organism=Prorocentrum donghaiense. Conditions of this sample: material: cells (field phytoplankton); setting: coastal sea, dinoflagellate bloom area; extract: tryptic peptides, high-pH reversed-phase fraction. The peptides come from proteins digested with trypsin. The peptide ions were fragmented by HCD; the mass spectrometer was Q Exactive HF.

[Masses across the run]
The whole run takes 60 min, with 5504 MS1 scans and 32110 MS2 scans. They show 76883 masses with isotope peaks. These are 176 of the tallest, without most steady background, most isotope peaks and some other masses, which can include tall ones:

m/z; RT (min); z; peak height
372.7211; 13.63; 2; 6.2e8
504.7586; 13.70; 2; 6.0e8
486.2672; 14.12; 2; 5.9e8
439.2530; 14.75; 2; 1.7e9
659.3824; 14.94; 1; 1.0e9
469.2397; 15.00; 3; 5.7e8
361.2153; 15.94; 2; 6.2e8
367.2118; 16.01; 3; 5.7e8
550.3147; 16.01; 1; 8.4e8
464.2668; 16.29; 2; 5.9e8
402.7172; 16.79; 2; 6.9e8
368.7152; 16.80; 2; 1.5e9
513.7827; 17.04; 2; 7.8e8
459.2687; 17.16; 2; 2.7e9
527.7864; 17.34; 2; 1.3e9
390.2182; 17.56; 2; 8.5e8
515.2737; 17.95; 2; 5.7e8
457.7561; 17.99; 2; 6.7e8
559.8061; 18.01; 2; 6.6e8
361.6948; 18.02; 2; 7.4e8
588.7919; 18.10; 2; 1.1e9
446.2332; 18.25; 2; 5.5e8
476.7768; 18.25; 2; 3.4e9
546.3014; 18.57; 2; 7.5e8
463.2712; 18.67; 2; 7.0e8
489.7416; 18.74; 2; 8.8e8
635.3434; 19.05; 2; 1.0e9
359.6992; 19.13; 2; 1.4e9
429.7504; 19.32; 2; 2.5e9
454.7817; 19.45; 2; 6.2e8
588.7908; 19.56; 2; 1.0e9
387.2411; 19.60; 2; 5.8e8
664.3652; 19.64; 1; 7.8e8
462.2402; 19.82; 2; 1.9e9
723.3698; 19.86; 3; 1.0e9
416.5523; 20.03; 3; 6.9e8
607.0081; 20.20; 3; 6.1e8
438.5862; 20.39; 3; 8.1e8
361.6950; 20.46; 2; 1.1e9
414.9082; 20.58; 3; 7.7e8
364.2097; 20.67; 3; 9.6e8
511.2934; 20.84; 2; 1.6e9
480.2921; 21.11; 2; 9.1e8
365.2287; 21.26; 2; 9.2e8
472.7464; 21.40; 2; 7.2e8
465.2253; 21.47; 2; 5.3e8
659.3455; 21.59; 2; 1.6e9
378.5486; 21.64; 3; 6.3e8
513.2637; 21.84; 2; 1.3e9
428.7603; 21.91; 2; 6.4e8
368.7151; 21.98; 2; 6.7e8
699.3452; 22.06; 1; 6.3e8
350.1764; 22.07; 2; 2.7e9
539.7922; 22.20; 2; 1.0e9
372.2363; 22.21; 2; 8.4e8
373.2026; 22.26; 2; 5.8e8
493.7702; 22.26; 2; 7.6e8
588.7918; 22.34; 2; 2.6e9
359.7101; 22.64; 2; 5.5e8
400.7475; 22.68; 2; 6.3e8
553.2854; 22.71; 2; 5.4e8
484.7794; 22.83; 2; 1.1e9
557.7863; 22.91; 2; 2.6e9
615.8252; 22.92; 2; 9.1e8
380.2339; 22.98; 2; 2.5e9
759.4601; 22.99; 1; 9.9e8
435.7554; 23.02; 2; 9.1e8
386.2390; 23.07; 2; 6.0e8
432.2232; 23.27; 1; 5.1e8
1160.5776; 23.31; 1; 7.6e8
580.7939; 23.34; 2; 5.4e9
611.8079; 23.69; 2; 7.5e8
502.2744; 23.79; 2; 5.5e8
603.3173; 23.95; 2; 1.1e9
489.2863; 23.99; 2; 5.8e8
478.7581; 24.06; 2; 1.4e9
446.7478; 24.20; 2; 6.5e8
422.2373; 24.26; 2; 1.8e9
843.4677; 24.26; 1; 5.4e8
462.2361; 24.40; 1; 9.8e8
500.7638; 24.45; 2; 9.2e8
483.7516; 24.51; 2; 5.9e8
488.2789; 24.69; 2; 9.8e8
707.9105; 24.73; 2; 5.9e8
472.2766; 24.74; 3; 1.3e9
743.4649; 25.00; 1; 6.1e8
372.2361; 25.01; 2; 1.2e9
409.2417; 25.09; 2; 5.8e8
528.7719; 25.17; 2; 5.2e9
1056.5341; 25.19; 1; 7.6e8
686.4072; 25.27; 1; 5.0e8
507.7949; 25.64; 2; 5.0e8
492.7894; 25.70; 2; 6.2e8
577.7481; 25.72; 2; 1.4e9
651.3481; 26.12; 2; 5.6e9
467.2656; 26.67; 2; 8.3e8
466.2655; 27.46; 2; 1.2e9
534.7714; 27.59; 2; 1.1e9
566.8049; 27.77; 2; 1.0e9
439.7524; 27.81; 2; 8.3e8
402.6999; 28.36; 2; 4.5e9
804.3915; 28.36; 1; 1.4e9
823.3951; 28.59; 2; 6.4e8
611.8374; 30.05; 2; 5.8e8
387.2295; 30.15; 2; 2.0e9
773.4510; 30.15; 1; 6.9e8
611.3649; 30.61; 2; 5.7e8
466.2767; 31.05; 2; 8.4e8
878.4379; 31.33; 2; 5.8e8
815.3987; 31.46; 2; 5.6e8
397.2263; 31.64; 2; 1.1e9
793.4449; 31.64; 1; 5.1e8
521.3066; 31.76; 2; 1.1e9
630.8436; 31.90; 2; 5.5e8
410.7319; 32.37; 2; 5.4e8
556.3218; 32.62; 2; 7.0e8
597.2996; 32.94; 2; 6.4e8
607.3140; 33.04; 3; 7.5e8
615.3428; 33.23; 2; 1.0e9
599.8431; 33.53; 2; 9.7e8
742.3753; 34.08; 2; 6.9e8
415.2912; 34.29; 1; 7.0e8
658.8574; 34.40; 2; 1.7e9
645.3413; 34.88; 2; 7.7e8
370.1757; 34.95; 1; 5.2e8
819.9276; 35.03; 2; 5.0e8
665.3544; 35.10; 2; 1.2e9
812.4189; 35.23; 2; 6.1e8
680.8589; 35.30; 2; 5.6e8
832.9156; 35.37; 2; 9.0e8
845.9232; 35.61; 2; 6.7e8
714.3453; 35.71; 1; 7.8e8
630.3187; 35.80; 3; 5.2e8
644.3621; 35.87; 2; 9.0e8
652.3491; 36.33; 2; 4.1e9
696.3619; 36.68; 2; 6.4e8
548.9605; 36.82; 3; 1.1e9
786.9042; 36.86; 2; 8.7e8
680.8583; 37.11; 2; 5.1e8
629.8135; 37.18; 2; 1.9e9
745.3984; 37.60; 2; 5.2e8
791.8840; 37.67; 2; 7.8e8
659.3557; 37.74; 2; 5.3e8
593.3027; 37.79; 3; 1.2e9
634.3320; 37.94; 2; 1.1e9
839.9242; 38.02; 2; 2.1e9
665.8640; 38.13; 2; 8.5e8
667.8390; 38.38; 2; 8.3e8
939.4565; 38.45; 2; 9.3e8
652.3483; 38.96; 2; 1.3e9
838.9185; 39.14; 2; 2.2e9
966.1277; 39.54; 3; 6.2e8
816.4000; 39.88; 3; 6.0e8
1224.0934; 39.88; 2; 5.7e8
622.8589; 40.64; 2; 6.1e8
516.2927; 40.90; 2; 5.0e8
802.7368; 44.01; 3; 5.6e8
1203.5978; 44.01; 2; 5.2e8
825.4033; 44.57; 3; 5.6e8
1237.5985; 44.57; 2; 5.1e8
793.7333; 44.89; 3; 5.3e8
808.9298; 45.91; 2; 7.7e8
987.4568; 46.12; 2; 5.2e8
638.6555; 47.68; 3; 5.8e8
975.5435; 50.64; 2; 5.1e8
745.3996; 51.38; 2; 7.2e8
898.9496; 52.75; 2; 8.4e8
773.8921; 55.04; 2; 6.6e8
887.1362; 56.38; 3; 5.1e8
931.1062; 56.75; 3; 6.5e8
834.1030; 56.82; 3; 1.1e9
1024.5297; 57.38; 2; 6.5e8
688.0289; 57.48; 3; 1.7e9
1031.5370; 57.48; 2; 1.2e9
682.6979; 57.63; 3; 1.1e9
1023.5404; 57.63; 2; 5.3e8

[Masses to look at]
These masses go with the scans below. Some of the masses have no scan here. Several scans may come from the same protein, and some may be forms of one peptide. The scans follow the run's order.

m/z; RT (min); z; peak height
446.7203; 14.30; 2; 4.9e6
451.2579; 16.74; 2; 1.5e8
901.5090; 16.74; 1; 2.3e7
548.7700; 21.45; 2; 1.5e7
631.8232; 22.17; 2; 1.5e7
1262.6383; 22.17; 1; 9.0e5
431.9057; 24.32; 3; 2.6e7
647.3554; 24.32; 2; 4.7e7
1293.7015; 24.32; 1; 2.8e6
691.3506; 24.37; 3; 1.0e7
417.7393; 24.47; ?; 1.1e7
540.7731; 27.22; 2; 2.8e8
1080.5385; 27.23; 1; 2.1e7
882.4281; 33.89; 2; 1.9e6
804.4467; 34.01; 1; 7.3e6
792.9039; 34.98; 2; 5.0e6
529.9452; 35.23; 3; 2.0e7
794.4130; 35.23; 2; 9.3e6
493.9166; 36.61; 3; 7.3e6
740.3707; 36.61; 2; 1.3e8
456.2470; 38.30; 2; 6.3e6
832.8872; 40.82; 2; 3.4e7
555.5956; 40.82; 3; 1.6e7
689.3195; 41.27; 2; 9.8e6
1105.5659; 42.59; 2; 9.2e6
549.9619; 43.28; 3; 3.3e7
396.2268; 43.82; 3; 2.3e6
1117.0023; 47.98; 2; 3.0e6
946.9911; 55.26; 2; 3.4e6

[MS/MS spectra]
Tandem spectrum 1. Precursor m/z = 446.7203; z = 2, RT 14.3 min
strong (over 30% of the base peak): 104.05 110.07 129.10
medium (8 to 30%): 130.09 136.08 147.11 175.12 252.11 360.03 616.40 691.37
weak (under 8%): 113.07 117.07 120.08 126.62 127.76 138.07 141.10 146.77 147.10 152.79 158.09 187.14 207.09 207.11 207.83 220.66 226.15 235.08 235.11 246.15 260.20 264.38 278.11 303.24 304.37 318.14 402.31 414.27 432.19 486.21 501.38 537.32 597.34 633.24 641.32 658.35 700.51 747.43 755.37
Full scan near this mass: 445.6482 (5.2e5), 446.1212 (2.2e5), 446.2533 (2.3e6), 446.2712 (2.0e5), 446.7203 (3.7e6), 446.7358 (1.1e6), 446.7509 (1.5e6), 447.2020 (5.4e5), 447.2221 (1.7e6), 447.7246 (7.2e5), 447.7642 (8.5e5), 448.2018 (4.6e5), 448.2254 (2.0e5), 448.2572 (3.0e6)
First choice: HNYAM[Oxidation]LK 0.99
From: EF-hand domain-containing protein (PCOR1329_LOCUS32870, A0ABN9SV38, Prorocentrum cordatum)
What each peak is: M immonium 104.05, H immonium 110.07, y1-H2O 129.10, y1-NH3 130.09, Y immonium 136.08, y1 147.11, internal-YA-CO 207.11, b2-NH3 235.08, internal-YA 235.11, b2 252.11, y2 260.20, internal-NY 278.11, y4-CH4SO 414.27, b4 486.21, b5 633.24, y6-CH4SO 691.37, y6 755.37

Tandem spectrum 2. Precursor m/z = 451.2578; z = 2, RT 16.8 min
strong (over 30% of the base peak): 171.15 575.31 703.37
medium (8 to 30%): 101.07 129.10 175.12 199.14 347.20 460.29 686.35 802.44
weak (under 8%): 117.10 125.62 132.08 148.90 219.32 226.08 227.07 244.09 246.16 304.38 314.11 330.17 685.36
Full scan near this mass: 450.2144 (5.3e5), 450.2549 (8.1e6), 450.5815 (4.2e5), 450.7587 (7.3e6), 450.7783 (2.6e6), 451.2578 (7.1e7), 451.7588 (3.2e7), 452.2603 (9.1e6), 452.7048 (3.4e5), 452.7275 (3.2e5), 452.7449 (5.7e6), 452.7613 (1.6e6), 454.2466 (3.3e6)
First choice: VVQDITAR 0.99
From: K Homology domain-containing protein (PCOR1329_LOCUS14599, A0ABN9QZS3, Prorocentrum cordatum)
What each peak is: Q immonium 101.07, a2 171.15, y1 175.12, b2 199.14, internal-QD 244.09, y2 246.16, y3 347.20, y4 460.29, y5 575.31, y6-H2O 685.36, y6-NH3 686.35, y6 703.37, y7 802.44

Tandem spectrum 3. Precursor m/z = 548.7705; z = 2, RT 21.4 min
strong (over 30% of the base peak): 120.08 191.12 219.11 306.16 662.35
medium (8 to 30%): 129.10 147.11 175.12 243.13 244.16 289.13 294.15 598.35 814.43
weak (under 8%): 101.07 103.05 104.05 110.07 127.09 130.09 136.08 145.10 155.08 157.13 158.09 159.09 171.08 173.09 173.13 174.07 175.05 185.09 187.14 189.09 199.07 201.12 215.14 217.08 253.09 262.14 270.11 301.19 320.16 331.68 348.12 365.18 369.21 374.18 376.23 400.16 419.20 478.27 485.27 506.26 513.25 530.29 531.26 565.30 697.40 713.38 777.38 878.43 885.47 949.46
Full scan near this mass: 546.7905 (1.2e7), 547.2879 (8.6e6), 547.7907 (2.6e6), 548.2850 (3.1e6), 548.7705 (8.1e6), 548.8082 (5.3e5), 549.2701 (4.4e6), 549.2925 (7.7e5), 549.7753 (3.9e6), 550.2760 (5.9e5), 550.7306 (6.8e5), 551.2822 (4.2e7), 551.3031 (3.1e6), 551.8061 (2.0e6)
First choice: FATDPSLSMK 0.50; FATDPSLAM[Oxidation]K 0.40
Another sequence also explains some of the peaks.
What each peak is, taking the likeliest candidate: M immonium 104.05, F immonium 120.08, y1-H2O 129.10, y1-NH3 130.09, internal-AT-CO 145.10, y1 147.11, internal-AT-H2O 155.08, internal-AT 173.09, internal-SL-CO 173.13, internal-PS 185.09, internal-TD-CO 189.09, a2 191.12, internal-TD-H2O 199.07, internal-SL 201.12, internal-TD 217.08, b2 219.11, b3 320.16, y6²⁺ 331.68, y3 365.18, y4 478.27, y5 565.30, y6 662.35, y7 777.38, y8 878.43, y9 949.46

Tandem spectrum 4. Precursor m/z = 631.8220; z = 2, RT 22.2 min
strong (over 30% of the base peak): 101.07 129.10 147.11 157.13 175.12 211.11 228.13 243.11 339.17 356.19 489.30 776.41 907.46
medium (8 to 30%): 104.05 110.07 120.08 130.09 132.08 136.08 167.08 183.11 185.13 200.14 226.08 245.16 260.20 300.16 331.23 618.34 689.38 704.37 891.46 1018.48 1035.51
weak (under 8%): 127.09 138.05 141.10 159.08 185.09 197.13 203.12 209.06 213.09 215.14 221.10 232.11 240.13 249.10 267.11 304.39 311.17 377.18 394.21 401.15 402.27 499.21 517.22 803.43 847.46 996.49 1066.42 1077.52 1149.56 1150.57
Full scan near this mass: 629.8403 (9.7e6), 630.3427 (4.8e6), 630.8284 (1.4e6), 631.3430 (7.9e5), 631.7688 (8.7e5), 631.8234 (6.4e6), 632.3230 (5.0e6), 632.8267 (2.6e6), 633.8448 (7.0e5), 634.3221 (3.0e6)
First choice: INQMSAESAALK 0.99
From: EF-hand domain-containing protein (PCOR1329_LOCUS32870, A0ABN9SV38, Prorocentrum cordatum)
What each peak is: Q immonium 101.07, M immonium 104.05, y1-H2O 129.10, y1-NH3 130.09, y1 147.11, internal-AL-CO 157.13, internal-SA 159.08, internal-AL 185.13, a2 200.14, b2-NH3 211.11, b2 228.13, internal-NQ 243.11, y2 260.20, y3 331.23, b3-NH3 339.17, b3 356.19, y4 402.27, y5 489.30, y6 618.34, y7 689.38, y8 776.41, y9 907.46, y10-NH3 1018.48, y10 1035.51, y11 1149.56

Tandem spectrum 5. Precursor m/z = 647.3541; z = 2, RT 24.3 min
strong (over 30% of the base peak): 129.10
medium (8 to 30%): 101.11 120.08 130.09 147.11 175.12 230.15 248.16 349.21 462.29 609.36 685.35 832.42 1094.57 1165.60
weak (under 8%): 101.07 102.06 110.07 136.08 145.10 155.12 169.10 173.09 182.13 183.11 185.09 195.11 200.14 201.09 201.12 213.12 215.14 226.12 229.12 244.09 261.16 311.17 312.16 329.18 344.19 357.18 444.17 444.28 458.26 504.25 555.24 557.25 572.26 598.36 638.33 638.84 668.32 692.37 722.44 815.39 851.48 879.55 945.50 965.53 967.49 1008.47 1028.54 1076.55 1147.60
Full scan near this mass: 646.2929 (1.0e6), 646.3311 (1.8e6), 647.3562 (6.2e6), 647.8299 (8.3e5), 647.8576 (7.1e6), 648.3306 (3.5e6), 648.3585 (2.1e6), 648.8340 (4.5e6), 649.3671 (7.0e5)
First choice: KAENELFLTTK 0.99
From: EF-hand domain-containing protein (PCOR1329_LOCUS32870, A0ABN9SV38, Prorocentrum cordatum)
What each peak is: a1 101.11, E immonium 102.06, F immonium 120.08, y1-H2O 129.10, y1-NH3 130.09, y1 147.11, internal-AE-CO 173.09, b2-H2O 182.13, b2-NH3 183.11, b2 200.14, internal-AE 201.09, internal-LT 215.14, y2-H2O 230.15, internal-EN 244.09, y2 248.16, internal-LF 261.16, b3-H2O 311.17, b3 329.18, y3 349.21, internal-NEL 357.18, internal-AENE 444.17, y4-H2O 444.28, y4 462.29, internal-NELF 504.25, b5-NH3 555.24, b5 572.26, y5 609.36, precursor-NH3²⁺ 638.84, b6-NH3 668.32, b6 685.35, y6 722.44, b7-NH3 815.39, b7 832.42, y7 851.48, b8 945.50, y8 965.53, b9-H2O 1028.54, y9-H2O 1076.55, y9 1094.57, b10 1147.60, y10 1165.60

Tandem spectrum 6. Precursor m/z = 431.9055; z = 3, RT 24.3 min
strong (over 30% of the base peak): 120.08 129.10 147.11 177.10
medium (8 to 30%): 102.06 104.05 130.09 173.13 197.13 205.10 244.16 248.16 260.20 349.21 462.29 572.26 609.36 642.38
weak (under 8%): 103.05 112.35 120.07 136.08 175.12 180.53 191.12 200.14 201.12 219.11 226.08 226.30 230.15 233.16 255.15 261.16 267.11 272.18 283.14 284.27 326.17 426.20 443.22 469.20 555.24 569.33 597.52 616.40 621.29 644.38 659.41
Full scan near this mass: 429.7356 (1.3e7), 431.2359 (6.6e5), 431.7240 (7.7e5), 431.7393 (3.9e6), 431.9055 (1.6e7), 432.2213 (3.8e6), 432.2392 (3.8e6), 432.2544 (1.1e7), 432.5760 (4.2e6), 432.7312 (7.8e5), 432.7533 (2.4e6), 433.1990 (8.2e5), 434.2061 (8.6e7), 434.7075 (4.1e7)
Same neutral mass as scan 5, in a different charge state and at about the same time. Shared peaks include scan 5's b2, b5, y1, y2, y3, y4 and y5.
First choice: KAENELFLTTK 0.99
From: EF-hand domain-containing protein (PCOR1329_LOCUS32870, A0ABN9SV38, Prorocentrum cordatum)
What each peak is: E immonium 102.06, F immonium 120.08, y1-H2O 129.10, y1-NH3 130.09, y1 147.11, b2 200.14, y2-H2O 230.15, internal-LF-CO 233.16, y2 248.16, internal-LF 261.16, y3 349.21, b4-NH3 426.20, b4 443.22, y4 462.29, b5-NH3 555.24, b5 572.26, y5 609.36

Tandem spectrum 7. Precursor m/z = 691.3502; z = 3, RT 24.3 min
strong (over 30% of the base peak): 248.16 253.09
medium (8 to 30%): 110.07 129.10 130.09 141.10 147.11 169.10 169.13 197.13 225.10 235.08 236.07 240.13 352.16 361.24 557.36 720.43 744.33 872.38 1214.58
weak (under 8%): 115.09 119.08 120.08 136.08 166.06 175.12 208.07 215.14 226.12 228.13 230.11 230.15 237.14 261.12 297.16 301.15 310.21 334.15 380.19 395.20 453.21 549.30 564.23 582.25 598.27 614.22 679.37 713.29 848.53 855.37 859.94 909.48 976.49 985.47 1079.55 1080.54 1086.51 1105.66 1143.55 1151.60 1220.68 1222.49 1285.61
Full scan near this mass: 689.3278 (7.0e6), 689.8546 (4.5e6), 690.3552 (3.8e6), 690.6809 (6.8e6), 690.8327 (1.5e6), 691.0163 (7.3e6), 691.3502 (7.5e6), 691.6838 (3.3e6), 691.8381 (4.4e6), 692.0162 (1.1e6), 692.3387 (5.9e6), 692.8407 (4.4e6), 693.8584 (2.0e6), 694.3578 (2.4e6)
First choice: DHVTEMHDSGLKYPVITK picked at isotope +2 0.99
From: 60S ribosomal protein L18a (PCOR1329_LOCUS72037, A0ABN9X3V5, Prorocentrum cordatum)
What each peak is: H immonium 110.07, y1-H2O 129.10, y1-NH3 130.09, Y immonium 136.08, y1 147.11, internal-PV-CO 169.13, internal-PV 197.13, internal-IT 215.14, a2 225.10, y2-H2O 230.15, b2-H2O 235.08, internal-HV 237.14, y2 248.16, b2 253.09, internal-YP 261.12, internal-PVI 310.21, b3-H2O 334.15, b3 352.16, y3 361.24, b4 453.21, y5 557.36, b5 582.25, y12²⁺ 679.37, b6 713.29, y6 720.43, y7 848.53, y15²⁺ 859.94, y16²⁺ 909.48, y10 1105.66, y11 1220.68

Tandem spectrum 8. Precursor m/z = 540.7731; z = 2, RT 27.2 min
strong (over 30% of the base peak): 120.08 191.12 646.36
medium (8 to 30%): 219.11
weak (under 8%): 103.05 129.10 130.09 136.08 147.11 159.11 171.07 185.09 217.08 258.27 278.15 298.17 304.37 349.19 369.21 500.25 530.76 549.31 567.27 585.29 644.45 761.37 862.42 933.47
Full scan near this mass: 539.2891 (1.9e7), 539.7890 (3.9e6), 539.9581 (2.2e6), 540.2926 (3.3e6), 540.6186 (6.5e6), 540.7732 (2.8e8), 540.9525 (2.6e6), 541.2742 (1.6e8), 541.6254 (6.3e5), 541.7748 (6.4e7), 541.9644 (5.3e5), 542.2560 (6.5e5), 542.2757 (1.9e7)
First choice: FATDPSLAMK 0.99
From: 60S ribosomal protein L18a (PCOR1329_LOCUS72037, A0ABN9X3V5, Prorocentrum cordatum)
What each peak is: F immonium 120.08, y1-H2O 129.10, y1-NH3 130.09, y1 147.11, internal-PS 185.09, a2 191.12, internal-TD 217.08, b2 219.11, y2 278.15, internal-PSL 298.17, y3 349.19, internal-PSLA 369.21, internal-PSLAM 500.25, y5 549.31, y6 646.36, y7 761.37, y8 862.42, y9 933.47

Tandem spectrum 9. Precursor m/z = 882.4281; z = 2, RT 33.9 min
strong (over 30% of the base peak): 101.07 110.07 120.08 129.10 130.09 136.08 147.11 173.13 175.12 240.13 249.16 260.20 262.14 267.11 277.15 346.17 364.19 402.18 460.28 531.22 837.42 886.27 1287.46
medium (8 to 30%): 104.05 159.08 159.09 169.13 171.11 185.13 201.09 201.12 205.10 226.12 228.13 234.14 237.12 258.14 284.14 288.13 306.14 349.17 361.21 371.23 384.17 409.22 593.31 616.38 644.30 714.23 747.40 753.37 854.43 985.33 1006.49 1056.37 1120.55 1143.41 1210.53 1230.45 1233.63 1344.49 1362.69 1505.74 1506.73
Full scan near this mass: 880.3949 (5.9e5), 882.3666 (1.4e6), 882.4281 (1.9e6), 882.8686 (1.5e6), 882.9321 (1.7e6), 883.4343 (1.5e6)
First choice: TYHELNMQMGVAELK 0.99
From: Uncharacterized protein (PCOR1329_LOCUS30312, A0ABN9SKF3, Prorocentrum cordatum)
What each peak is: Q immonium 101.07, M immonium 104.05, H immonium 110.07, y1-H2O 129.10, y1-NH3 130.09, Y immonium 136.08, y1 147.11, internal-GVA 228.13, a2 237.12, y2 260.20, internal-MGV 288.13, y3-H2O 371.23, b3-H2O 384.17, b3 402.18, y4 460.28, b4 531.22, y6 616.38, b5 644.30, y7 747.40, y9 1006.49, y10 1120.55, y11 1233.63, y12 1362.69

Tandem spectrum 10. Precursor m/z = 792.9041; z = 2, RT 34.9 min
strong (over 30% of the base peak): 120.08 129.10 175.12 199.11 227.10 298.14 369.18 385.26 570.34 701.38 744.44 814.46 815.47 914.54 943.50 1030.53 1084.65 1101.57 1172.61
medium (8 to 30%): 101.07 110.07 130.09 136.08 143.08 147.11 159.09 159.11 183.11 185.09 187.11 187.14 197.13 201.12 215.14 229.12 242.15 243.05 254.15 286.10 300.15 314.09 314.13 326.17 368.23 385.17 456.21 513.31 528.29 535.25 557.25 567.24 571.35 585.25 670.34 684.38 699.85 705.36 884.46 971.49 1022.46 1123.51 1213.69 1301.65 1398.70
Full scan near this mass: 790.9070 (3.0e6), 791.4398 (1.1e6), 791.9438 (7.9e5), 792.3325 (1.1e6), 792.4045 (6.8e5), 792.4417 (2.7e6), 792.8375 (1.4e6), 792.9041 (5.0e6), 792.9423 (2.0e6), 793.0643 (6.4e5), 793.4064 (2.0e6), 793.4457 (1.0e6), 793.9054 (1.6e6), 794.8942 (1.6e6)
First choice: VSPEAAGE[Methyl]IM[Oxidation]GGAPIR 0.85
From: K Homology domain-containing protein (PCOR1329_LOCUS14599, A0ABN9QZS3, Prorocentrum cordatum)
What each peak is: a2 159.11, y1 175.12, b2 187.11, internal-PEA 298.14, internal-SPE 314.13, y3-NH3 368.23, internal-PEAA 369.18, internal-SPEA 385.17, y3 385.26, y5 513.31, y6 570.34, y14²⁺ 699.85, y10 1030.53, y11 1101.57, y12 1172.61, y13 1301.65, y14 1398.70

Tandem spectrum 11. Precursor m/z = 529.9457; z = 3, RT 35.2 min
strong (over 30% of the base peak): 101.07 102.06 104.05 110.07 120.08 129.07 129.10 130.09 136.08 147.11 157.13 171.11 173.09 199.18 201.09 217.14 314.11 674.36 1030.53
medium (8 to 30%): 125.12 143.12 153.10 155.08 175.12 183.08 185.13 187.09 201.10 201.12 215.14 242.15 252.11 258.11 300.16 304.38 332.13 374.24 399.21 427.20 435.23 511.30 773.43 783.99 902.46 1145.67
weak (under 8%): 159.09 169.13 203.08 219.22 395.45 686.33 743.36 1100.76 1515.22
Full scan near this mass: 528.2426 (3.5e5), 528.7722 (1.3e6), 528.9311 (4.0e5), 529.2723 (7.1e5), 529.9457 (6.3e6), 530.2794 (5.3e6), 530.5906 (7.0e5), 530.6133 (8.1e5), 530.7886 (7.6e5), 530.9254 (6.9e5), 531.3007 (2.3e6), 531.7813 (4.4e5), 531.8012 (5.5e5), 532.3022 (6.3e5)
First choice: EAMIIGAEVYHNLK 0.99
From: phosphopyruvate hydratase (PCOR1329_LOCUS39405, A0ABN9TIL7, Prorocentrum cordatum)
What each peak is: internal-GA-CO 101.07, a1 102.06, M immonium 104.05, H immonium 110.07, internal-GA 129.07, y1-H2O 129.10, y1-NH3 130.09, Y immonium 136.08, internal-IG-CO 143.12, y1 147.11, internal-IG 171.11, a2 173.09, b2-H2O 183.08, b2 201.09, internal-AM 203.08, internal-IGA 242.15, internal-HN 252.11, internal-GAE 258.11, internal-AEV 300.16, b3-H2O 314.11, b3 332.13, y3 374.24, b4-H2O 427.20, y4 511.30, y5 674.36, y6 773.43, y7 902.46, y9 1030.53

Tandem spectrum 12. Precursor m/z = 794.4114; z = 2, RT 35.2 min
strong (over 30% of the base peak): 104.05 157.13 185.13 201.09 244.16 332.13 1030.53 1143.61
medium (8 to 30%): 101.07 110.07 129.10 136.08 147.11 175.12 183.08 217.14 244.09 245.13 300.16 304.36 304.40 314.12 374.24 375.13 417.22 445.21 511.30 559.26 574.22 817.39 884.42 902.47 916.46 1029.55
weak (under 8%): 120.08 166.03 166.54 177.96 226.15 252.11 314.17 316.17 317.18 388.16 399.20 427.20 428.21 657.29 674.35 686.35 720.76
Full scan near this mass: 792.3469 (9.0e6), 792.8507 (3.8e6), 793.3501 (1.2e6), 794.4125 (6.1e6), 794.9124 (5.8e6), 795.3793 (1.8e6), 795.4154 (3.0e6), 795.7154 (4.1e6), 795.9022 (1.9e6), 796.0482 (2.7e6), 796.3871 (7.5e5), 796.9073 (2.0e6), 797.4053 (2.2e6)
Same neutral mass as scan 11, at another charge and at about the same time. The peaks in common include scan 11's b2, b3, y1, y3, y4, y5, y7 and y9.
First choice: EAMIIGAEVYHNLK 0.99
From: phosphopyruvate hydratase (PCOR1329_LOCUS39405, A0ABN9TIL7, Prorocentrum cordatum)
What each peak is: M immonium 104.05, H immonium 110.07, y1-H2O 129.10, Y immonium 136.08, y1 147.11, b2-H2O 183.08, b2 201.09, internal-MI-CO 217.14, internal-MI 245.13, internal-HN 252.11, internal-AEV 300.16, b3-H2O 314.12, internal-AMI 316.17, b3 332.13, y3 374.24, a4 417.22, b4-H2O 427.20, b4 445.21, y4 511.30, y5 674.35, b7 686.35, y7 902.47, y9 1030.53, y10 1143.61

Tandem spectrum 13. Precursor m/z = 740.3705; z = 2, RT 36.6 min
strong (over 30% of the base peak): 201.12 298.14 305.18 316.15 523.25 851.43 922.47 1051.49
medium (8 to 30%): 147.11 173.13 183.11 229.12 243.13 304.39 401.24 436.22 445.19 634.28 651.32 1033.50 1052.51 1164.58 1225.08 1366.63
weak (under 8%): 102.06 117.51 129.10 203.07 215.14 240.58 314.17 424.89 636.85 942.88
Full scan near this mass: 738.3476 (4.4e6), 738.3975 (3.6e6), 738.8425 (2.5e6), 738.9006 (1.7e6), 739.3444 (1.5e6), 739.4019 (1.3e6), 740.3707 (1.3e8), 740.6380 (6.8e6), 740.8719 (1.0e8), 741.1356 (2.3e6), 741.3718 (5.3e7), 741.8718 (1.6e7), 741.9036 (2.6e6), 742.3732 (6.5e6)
First choice: ISDLEASIQSMSAK 0.99
From: Uncharacterized protein (PCOR1329_LOCUS5676, A0ABN9PWI0, Prorocentrum cordatum)
What each peak is: E immonium 102.06, y1-H2O 129.10, y1 147.11, a2 173.13, b2-H2O 183.11, b2 201.12, internal-SD 203.07, internal-LE-CO 215.14, internal-DL 229.12, internal-LE 243.13, b3-H2O 298.14, y3 305.18, internal-LEA 314.17, b3 316.15, y4 436.22, internal-SDLE 445.19, y5 523.25, y6-NH3 634.28, y6 651.32, y8 851.43, y9 922.47, y10-H2O 1033.50, y10 1051.49, y11 1164.58, y13 1366.63

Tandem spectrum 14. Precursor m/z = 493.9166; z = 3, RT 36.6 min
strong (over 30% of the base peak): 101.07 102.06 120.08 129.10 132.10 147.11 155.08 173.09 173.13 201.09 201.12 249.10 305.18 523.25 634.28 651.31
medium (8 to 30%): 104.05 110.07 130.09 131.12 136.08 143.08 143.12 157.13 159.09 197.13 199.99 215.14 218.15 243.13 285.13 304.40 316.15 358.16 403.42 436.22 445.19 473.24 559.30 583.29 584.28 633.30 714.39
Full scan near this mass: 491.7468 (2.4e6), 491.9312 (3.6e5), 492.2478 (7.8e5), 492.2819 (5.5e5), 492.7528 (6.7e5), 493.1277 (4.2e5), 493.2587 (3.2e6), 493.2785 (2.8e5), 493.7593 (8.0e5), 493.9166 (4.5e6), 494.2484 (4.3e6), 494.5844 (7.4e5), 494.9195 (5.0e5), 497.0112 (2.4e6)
Same neutral mass as scan 13, in a different charge state and at about the same time. The peaks in common include that scan's b2, b3, y1, y3, y4, y5 and y6.
First choice: ISDLEASIQSMSAK 0.99
From: Uncharacterized protein (PCOR1329_LOCUS5676, A0ABN9PWI0, Prorocentrum cordatum)
What each peak is: Q immonium 101.07, E immonium 102.06, M immonium 104.05, y1-H2O 129.10, y1-NH3 130.09, y1 147.11, a2 173.13, b2 201.12, y2 218.15, y3 305.18, b3 316.15, internal-DLE 358.16, y4 436.22, internal-SDLE 445.19, y5 523.25, y6-H2O 633.30, y6-NH3 634.28, y6 651.31

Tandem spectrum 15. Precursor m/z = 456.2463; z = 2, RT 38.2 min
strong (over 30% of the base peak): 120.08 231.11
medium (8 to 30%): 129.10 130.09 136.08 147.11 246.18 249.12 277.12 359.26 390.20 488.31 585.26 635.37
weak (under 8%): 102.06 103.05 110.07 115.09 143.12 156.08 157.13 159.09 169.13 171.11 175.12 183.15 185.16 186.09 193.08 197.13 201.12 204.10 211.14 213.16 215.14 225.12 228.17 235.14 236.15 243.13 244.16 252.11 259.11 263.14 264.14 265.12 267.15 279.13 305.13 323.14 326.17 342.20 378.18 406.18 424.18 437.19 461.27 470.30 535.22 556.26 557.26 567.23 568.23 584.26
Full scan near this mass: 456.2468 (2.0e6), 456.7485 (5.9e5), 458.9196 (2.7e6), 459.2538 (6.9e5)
First choice: EFFELVK 0.90
From: Uncharacterized protein (PCOR1329_LOCUS24225, A0ABN9RW30, Prorocentrum cordatum)
What each peak is: a1 102.06, F immonium 120.08, y1-H2O 129.10, y1-NH3 130.09, y1 147.11, internal-LV-CO 185.16, internal-LV 213.16, internal-EL-CO 215.14, internal-EL-H2O 225.12, y2-H2O 228.17, y4-NH3²⁺ 236.15, internal-EL 243.13, y2 246.18, a2 249.12, b2-H2O 259.11, b2 277.12, internal-ELV 342.20, y3 359.26, internal-FEL 390.20, b3-H2O 406.18, b3 424.18, y4-H2O 470.30, y4 488.31, b4-H2O 535.22, y5 635.37

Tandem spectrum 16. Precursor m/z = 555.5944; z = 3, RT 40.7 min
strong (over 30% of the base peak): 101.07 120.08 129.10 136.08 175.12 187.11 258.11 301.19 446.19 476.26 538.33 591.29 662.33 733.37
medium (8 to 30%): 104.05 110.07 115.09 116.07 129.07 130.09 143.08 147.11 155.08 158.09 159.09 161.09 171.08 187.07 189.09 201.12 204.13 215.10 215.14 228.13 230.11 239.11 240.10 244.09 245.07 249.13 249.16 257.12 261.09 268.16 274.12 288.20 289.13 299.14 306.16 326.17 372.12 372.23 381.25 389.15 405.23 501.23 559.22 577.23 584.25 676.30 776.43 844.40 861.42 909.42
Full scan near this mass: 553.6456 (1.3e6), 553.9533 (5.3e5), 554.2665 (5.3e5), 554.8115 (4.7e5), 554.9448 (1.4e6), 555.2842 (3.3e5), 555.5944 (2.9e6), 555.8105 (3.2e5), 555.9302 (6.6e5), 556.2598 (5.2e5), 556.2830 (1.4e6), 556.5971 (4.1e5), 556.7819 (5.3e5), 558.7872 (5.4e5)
First choice: STQEMVQQAADAVMR 0.99
From: DUF1995 domain-containing protein (PCOR1329_LOCUS76299, A0ABN9XFN2, Prorocentrum cordatum)
What each peak is: Q immonium 101.07, M immonium 104.05, internal-AA-CO 115.09, internal-AA 143.08, y1-NH3 158.09, a2 161.09, b2-H2O 171.08, y1 175.12, internal-AD 187.07, b2 189.09, internal-VQ 228.13, internal-TQ 230.11, internal-QE-H2O 240.10, internal-QQ 257.12, internal-QE 258.11, internal-EM 261.09, y2-NH3 289.13, b3-H2O 299.14, y2 306.16, internal-QEM 389.15, y3 405.23, b4 446.19, y4 476.26, b5-H2O 559.22, b5 577.23, y5 591.29, y6 662.33, b6 676.30, y7 733.37, y8-NH3 844.40, y8 861.42

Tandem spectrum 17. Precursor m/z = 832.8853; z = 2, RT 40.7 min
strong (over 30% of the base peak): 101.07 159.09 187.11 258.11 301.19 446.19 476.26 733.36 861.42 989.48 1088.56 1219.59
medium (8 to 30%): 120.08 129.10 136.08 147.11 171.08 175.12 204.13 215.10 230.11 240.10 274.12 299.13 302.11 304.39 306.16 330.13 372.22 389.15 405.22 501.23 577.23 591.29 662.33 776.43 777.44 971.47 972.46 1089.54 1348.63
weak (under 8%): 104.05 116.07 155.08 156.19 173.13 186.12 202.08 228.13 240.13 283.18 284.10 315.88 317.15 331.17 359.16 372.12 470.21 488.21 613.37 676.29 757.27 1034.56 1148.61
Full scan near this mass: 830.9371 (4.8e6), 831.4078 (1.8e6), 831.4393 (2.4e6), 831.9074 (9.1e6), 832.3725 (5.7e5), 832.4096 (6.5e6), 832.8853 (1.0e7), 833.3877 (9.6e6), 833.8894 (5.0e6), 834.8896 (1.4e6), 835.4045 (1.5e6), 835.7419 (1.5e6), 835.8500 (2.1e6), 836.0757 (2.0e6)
The same neutral mass as scan 16, in a different charge state and at about the same time. The peaks in common include scan 16's b6, y1, y2, y4, y5, y6, y7 and y8.
First choice: STQEMVQQAADAVMR 0.90
From: DUF1995 domain-containing protein (PCOR1329_LOCUS76299, A0ABN9XFN2, Prorocentrum cordatum)
What each peak is: Q immonium 101.07, M immonium 104.05, b2-H2O 171.08, y1 175.12, internal-VQ 228.13, internal-TQ 230.11, internal-QE-H2O 240.10, internal-QE 258.11, b3-H2O 299.13, y2 306.16, b3 317.15, internal-QEM 389.15, b4 446.19, y4 476.26, internal-QEMV 488.21, b5 577.23, y5 591.29, y6 662.33, b6 676.29, y7 733.36, y8 861.42, y9-H2O 971.47, y9-NH3 972.46, y9 989.48, y11 1219.59, y12 1348.63

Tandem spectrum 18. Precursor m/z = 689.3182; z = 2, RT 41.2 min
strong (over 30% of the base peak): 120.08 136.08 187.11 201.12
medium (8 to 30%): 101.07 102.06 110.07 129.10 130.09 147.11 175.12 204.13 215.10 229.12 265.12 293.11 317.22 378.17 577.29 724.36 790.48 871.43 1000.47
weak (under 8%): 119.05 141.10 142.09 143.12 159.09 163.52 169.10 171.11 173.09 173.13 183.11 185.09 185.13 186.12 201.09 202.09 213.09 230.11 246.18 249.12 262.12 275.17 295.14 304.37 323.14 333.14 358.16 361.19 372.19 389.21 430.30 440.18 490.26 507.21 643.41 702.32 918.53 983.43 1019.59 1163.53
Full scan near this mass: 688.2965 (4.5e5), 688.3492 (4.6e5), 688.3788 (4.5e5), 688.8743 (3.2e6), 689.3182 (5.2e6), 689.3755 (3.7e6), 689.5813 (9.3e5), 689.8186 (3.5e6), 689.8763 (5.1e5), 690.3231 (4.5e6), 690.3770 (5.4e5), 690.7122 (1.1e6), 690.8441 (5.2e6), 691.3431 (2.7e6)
First choice: DVYEFFSTNAGK 0.99
From: RRM domain-containing protein (PCOR1329_LOCUS27987, A0ABN9SAB8, Prorocentrum cordatum)
What each peak is: E immonium 102.06, F immonium 120.08, y1-H2O 129.10, y1-NH3 130.09, Y immonium 136.08, y1 147.11, y2-H2O 186.12, a2 187.11, y2 204.13, b2 215.10, internal-YE-CO 265.12, y3 275.17, internal-YE 293.11, internal-FF 295.14, y4-NH3 372.19, b3 378.17, y4 389.21, internal-YEF 440.18, y5 490.26, b4 507.21, y6 577.29, y7 724.36, y8 871.43, y9 1000.47, y10 1163.53

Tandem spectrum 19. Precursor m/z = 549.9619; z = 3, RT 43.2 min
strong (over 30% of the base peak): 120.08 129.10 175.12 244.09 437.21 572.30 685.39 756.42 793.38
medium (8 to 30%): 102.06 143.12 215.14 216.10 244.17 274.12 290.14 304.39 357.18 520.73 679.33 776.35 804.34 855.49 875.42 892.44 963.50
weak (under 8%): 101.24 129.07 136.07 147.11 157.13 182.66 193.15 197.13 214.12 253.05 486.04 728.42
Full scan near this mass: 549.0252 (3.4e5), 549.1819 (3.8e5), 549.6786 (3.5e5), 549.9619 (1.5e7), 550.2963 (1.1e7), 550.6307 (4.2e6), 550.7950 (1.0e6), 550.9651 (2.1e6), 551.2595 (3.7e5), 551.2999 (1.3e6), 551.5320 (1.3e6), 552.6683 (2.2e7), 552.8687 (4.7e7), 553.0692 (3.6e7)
First choice: KSGGELLAVNELFDR 0.99
From: 60S ribosomal protein L18a (PCOR1329_LOCUS72037, A0ABN9X3V5, Prorocentrum cordatum)
What each peak is: E immonium 102.06, F immonium 120.08, y1 175.12, internal-NE-CO 216.10, internal-NE 244.09, y2 290.14, internal-NEL 357.18, y3 437.21, b6 572.30, y5 679.33, b7 685.39, b8 756.42, y6-NH3 776.35, y6 793.38, b9 855.49, y7-NH3 875.42, y7 892.44, y8 963.50

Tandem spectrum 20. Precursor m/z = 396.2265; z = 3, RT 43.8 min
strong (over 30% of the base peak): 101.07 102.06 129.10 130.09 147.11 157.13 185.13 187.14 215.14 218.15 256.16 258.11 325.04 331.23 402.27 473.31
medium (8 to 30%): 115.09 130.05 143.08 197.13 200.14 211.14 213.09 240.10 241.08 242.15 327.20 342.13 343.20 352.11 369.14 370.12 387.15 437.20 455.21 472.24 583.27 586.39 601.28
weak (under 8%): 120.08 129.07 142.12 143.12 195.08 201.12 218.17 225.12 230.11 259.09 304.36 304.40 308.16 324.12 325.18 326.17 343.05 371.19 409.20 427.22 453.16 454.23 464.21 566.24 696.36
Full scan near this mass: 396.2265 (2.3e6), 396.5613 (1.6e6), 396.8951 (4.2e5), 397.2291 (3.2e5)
First choice: ELQTELAALAK 0.75
What each peak is: Q immonium 101.07, a1 102.06, internal-AA-CO 115.09, y1-H2O 129.10, y1-NH3 130.09, internal-AA 143.08, y1 147.11, internal-LA-CO 157.13, internal-LA 185.13, y2-H2O 200.14, y2-NH3 201.12, a2 215.14, y2 218.15, b2-H2O 225.12, internal-QT 230.11, internal-LQ 242.15, internal-LAA 256.16, internal-AALA 327.20, y3 331.23, a3 343.20, b3 371.19, y4 402.27, b4-H2O 454.23, b4-NH3 455.21, b4 472.24, y5 473.31, b5-H2O 583.27, y6 586.39, b5 601.28, b6-H2O 696.36

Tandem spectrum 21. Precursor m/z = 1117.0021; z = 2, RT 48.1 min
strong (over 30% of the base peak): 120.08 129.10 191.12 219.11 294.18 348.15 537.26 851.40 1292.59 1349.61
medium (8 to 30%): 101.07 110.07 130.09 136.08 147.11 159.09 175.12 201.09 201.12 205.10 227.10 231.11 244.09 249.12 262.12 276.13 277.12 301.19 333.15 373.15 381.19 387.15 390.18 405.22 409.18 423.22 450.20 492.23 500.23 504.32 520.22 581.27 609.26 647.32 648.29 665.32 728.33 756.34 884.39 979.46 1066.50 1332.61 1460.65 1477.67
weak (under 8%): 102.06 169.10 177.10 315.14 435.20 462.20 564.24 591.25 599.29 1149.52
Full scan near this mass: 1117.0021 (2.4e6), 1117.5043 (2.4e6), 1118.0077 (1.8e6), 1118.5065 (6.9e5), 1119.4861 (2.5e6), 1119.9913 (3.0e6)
First choice: FAEFGGFQGPESQWQNEFK 0.99
From: EF-hand domain-containing protein (PCOR1329_LOCUS39136, A0ABN9THK6, Prorocentrum cordatum)
What each peak is: Q immonium 101.07, E immonium 102.06, F immonium 120.08, y1-H2O 129.10, y1-NH3 130.09, y1 147.11, W immonium 159.09, internal-FG-CO 177.10, a2 191.12, internal-AE 201.09, internal-FG 205.10, b2 219.11, internal-PE 227.10, internal-NE 244.09, internal-EF-CO 249.12, internal-FGG 262.12, internal-FQ 276.13, internal-EF 277.12, y2 294.18, internal-GFQ 333.15, b3 348.15, internal-GGFQ 390.18, internal-FGGF 409.18, y4 537.26, a6 581.27, b6-H2O 591.25, b6 609.26, y5-H2O 647.32, y5-NH3 648.29, y5 665.32, a7 728.33, b7 756.34, y6 851.40, b8 884.39, y7 979.46, y8 1066.50, y10 1292.59, y11 1349.61, y12-NH3 1460.65, y12 1477.67

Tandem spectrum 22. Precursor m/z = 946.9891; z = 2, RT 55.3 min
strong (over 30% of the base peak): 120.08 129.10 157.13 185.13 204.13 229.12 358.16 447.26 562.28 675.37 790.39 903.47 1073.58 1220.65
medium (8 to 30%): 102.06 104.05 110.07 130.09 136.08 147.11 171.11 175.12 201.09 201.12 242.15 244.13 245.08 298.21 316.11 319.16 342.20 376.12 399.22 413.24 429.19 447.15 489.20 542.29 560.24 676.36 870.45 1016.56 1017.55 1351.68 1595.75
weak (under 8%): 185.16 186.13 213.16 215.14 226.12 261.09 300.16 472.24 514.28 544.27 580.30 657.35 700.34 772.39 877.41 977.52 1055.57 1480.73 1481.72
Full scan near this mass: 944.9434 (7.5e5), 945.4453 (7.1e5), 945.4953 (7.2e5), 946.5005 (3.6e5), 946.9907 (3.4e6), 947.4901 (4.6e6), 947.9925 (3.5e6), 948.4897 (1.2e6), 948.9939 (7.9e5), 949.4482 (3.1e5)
First choice: AIIDEMFGLLDIDKDGK 0.99
From: EF-hand domain-containing protein (PCOR1329_LOCUS39136, A0ABN9THK6, Prorocentrum cordatum)
What each peak is: E immonium 102.06, M immonium 104.05, F immonium 120.08, y1-H2O 129.10, y1-NH3 130.09, y1 147.11, a2 157.13, internal-GL 171.11, b2 185.13, internal-ID-CO 201.12, y2 204.13, internal-ID 229.12, internal-DK 244.13, internal-DE 245.08, internal-EM 261.09, b3 298.21, y3 319.16, internal-IID 342.20, internal-IDE 358.16, internal-DEM 376.12, internal-GLLD 399.22, b4 413.24, y4 447.26, internal-DIDK 472.24, internal-IDEM 489.20, b5 542.29, y5-H2O 544.27, y5 562.28, y6-H2O 657.35, y6 675.37, y7-H2O 772.39, y7 790.39, b8 877.41, y8 903.47, y9 1016.56, y10-H2O 1055.57, y10 1073.58, y11 1220.65, y12 1351.68, y13 1480.73, y14 1595.75

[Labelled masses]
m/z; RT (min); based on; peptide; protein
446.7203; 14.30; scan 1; HNYAM[Oxidation]LK; EF-hand domain-containing protein (A0ABN9SV38)
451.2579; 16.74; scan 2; VVQDITAR; K Homology domain-containing protein (A0ABN9QZS3)
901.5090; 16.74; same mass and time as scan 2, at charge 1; VVQDITAR; K Homology domain-containing protein (A0ABN9QZS3)
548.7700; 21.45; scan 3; FATDPSLSMK (uncertain); -
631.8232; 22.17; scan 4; INQMSAESAALK; EF-hand domain-containing protein (A0ABN9SV38)
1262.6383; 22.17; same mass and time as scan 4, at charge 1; INQMSAESAALK; EF-hand domain-containing protein (A0ABN9SV38)
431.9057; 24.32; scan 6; KAENELFLTTK; EF-hand domain-containing protein (A0ABN9SV38)
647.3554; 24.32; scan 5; KAENELFLTTK; EF-hand domain-containing protein (A0ABN9SV38)
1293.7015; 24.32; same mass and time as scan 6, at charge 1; KAENELFLTTK; EF-hand domain-containing protein (A0ABN9SV38)
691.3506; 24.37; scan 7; DHVTEMHDSGLKYPVITK picked at isotope +2; 60S ribosomal protein L18a (A0ABN9X3V5)
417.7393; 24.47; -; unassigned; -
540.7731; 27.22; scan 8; FATDPSLAMK; 60S ribosomal protein L18a (A0ABN9X3V5)
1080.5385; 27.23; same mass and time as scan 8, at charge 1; FATDPSLAMK; 60S ribosomal protein L18a (A0ABN9X3V5)
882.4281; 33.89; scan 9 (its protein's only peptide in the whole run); TYHELNMQMGVAELK; Uncharacterized protein (A0ABN9SKF3) (rests on one peptide)
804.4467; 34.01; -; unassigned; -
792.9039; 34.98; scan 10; VSPEAAGE[Methyl]IM[Oxidation]GGAPIR; K Homology domain-containing protein (A0ABN9QZS3)
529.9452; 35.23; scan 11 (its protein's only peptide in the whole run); EAMIIGAEVYHNLK; phosphopyruvate hydratase (A0ABN9TIL7) (rests on one peptide)
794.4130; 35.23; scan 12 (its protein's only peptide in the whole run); EAMIIGAEVYHNLK; phosphopyruvate hydratase (A0ABN9TIL7) (rests on one peptide)
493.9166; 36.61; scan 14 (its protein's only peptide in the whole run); ISDLEASIQSMSAK; Uncharacterized protein (A0ABN9PWI0) (rests on one peptide)
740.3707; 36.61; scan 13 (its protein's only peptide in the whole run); ISDLEASIQSMSAK; Uncharacterized protein (A0ABN9PWI0) (rests on one peptide)
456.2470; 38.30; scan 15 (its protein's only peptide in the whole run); EFFELVK; Uncharacterized protein (A0ABN9RW30) (rests on one peptide)
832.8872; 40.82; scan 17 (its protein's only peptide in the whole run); STQEMVQQAADAVMR; DUF1995 domain-containing protein (A0ABN9XFN2) (rests on one peptide)
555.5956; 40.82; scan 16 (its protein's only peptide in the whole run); STQEMVQQAADAVMR; DUF1995 domain-containing protein (A0ABN9XFN2) (rests on one peptide)
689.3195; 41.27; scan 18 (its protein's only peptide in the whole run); DVYEFFSTNAGK; RRM domain-containing protein (A0ABN9SAB8) (rests on one peptide)
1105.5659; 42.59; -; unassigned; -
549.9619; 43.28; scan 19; KSGGELLAVNELFDR; 60S ribosomal protein L18a (A0ABN9X3V5)
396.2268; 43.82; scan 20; ELQTELAALAK (uncertain); -
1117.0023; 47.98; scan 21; FAEFGGFQGPESQWQNEFK; EF-hand domain-containing protein (A0ABN9THK6)
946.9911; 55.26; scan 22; AIIDEMFGLLDIDKDGK; EF-hand domain-containing protein (A0ABN9THK6)

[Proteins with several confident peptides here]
- Scans 1, 4, 5 and 6: 3 peptides of EF-hand domain-containing protein (PCOR1329_LOCUS32870, A0ABN9SV38, Prorocentrum cordatum). These scans cover residues 98-104, 323-334 and 359-369 of its 2023 residues.
- Scans 2 and 10: 2 peptides of K Homology domain-containing protein (PCOR1329_LOCUS14599, A0ABN9QZS3, Prorocentrum cordatum). These scans cover residues 638-645 and 687-702 of its 813 residues.
- Scans 7, 8 and 19: 3 peptides of 60S ribosomal protein L18a (PCOR1329_LOCUS72037, A0ABN9X3V5, Prorocentrum cordatum). These scans cover residues 4-13, 63-77 and 147-164 of its 940 residues.
- Scans 21 and 22: 2 peptides of EF-hand domain-containing protein (PCOR1329_LOCUS39136, A0ABN9THK6, Prorocentrum cordatum). These scans cover residues 524-542 and 730-746 of its 824 residues.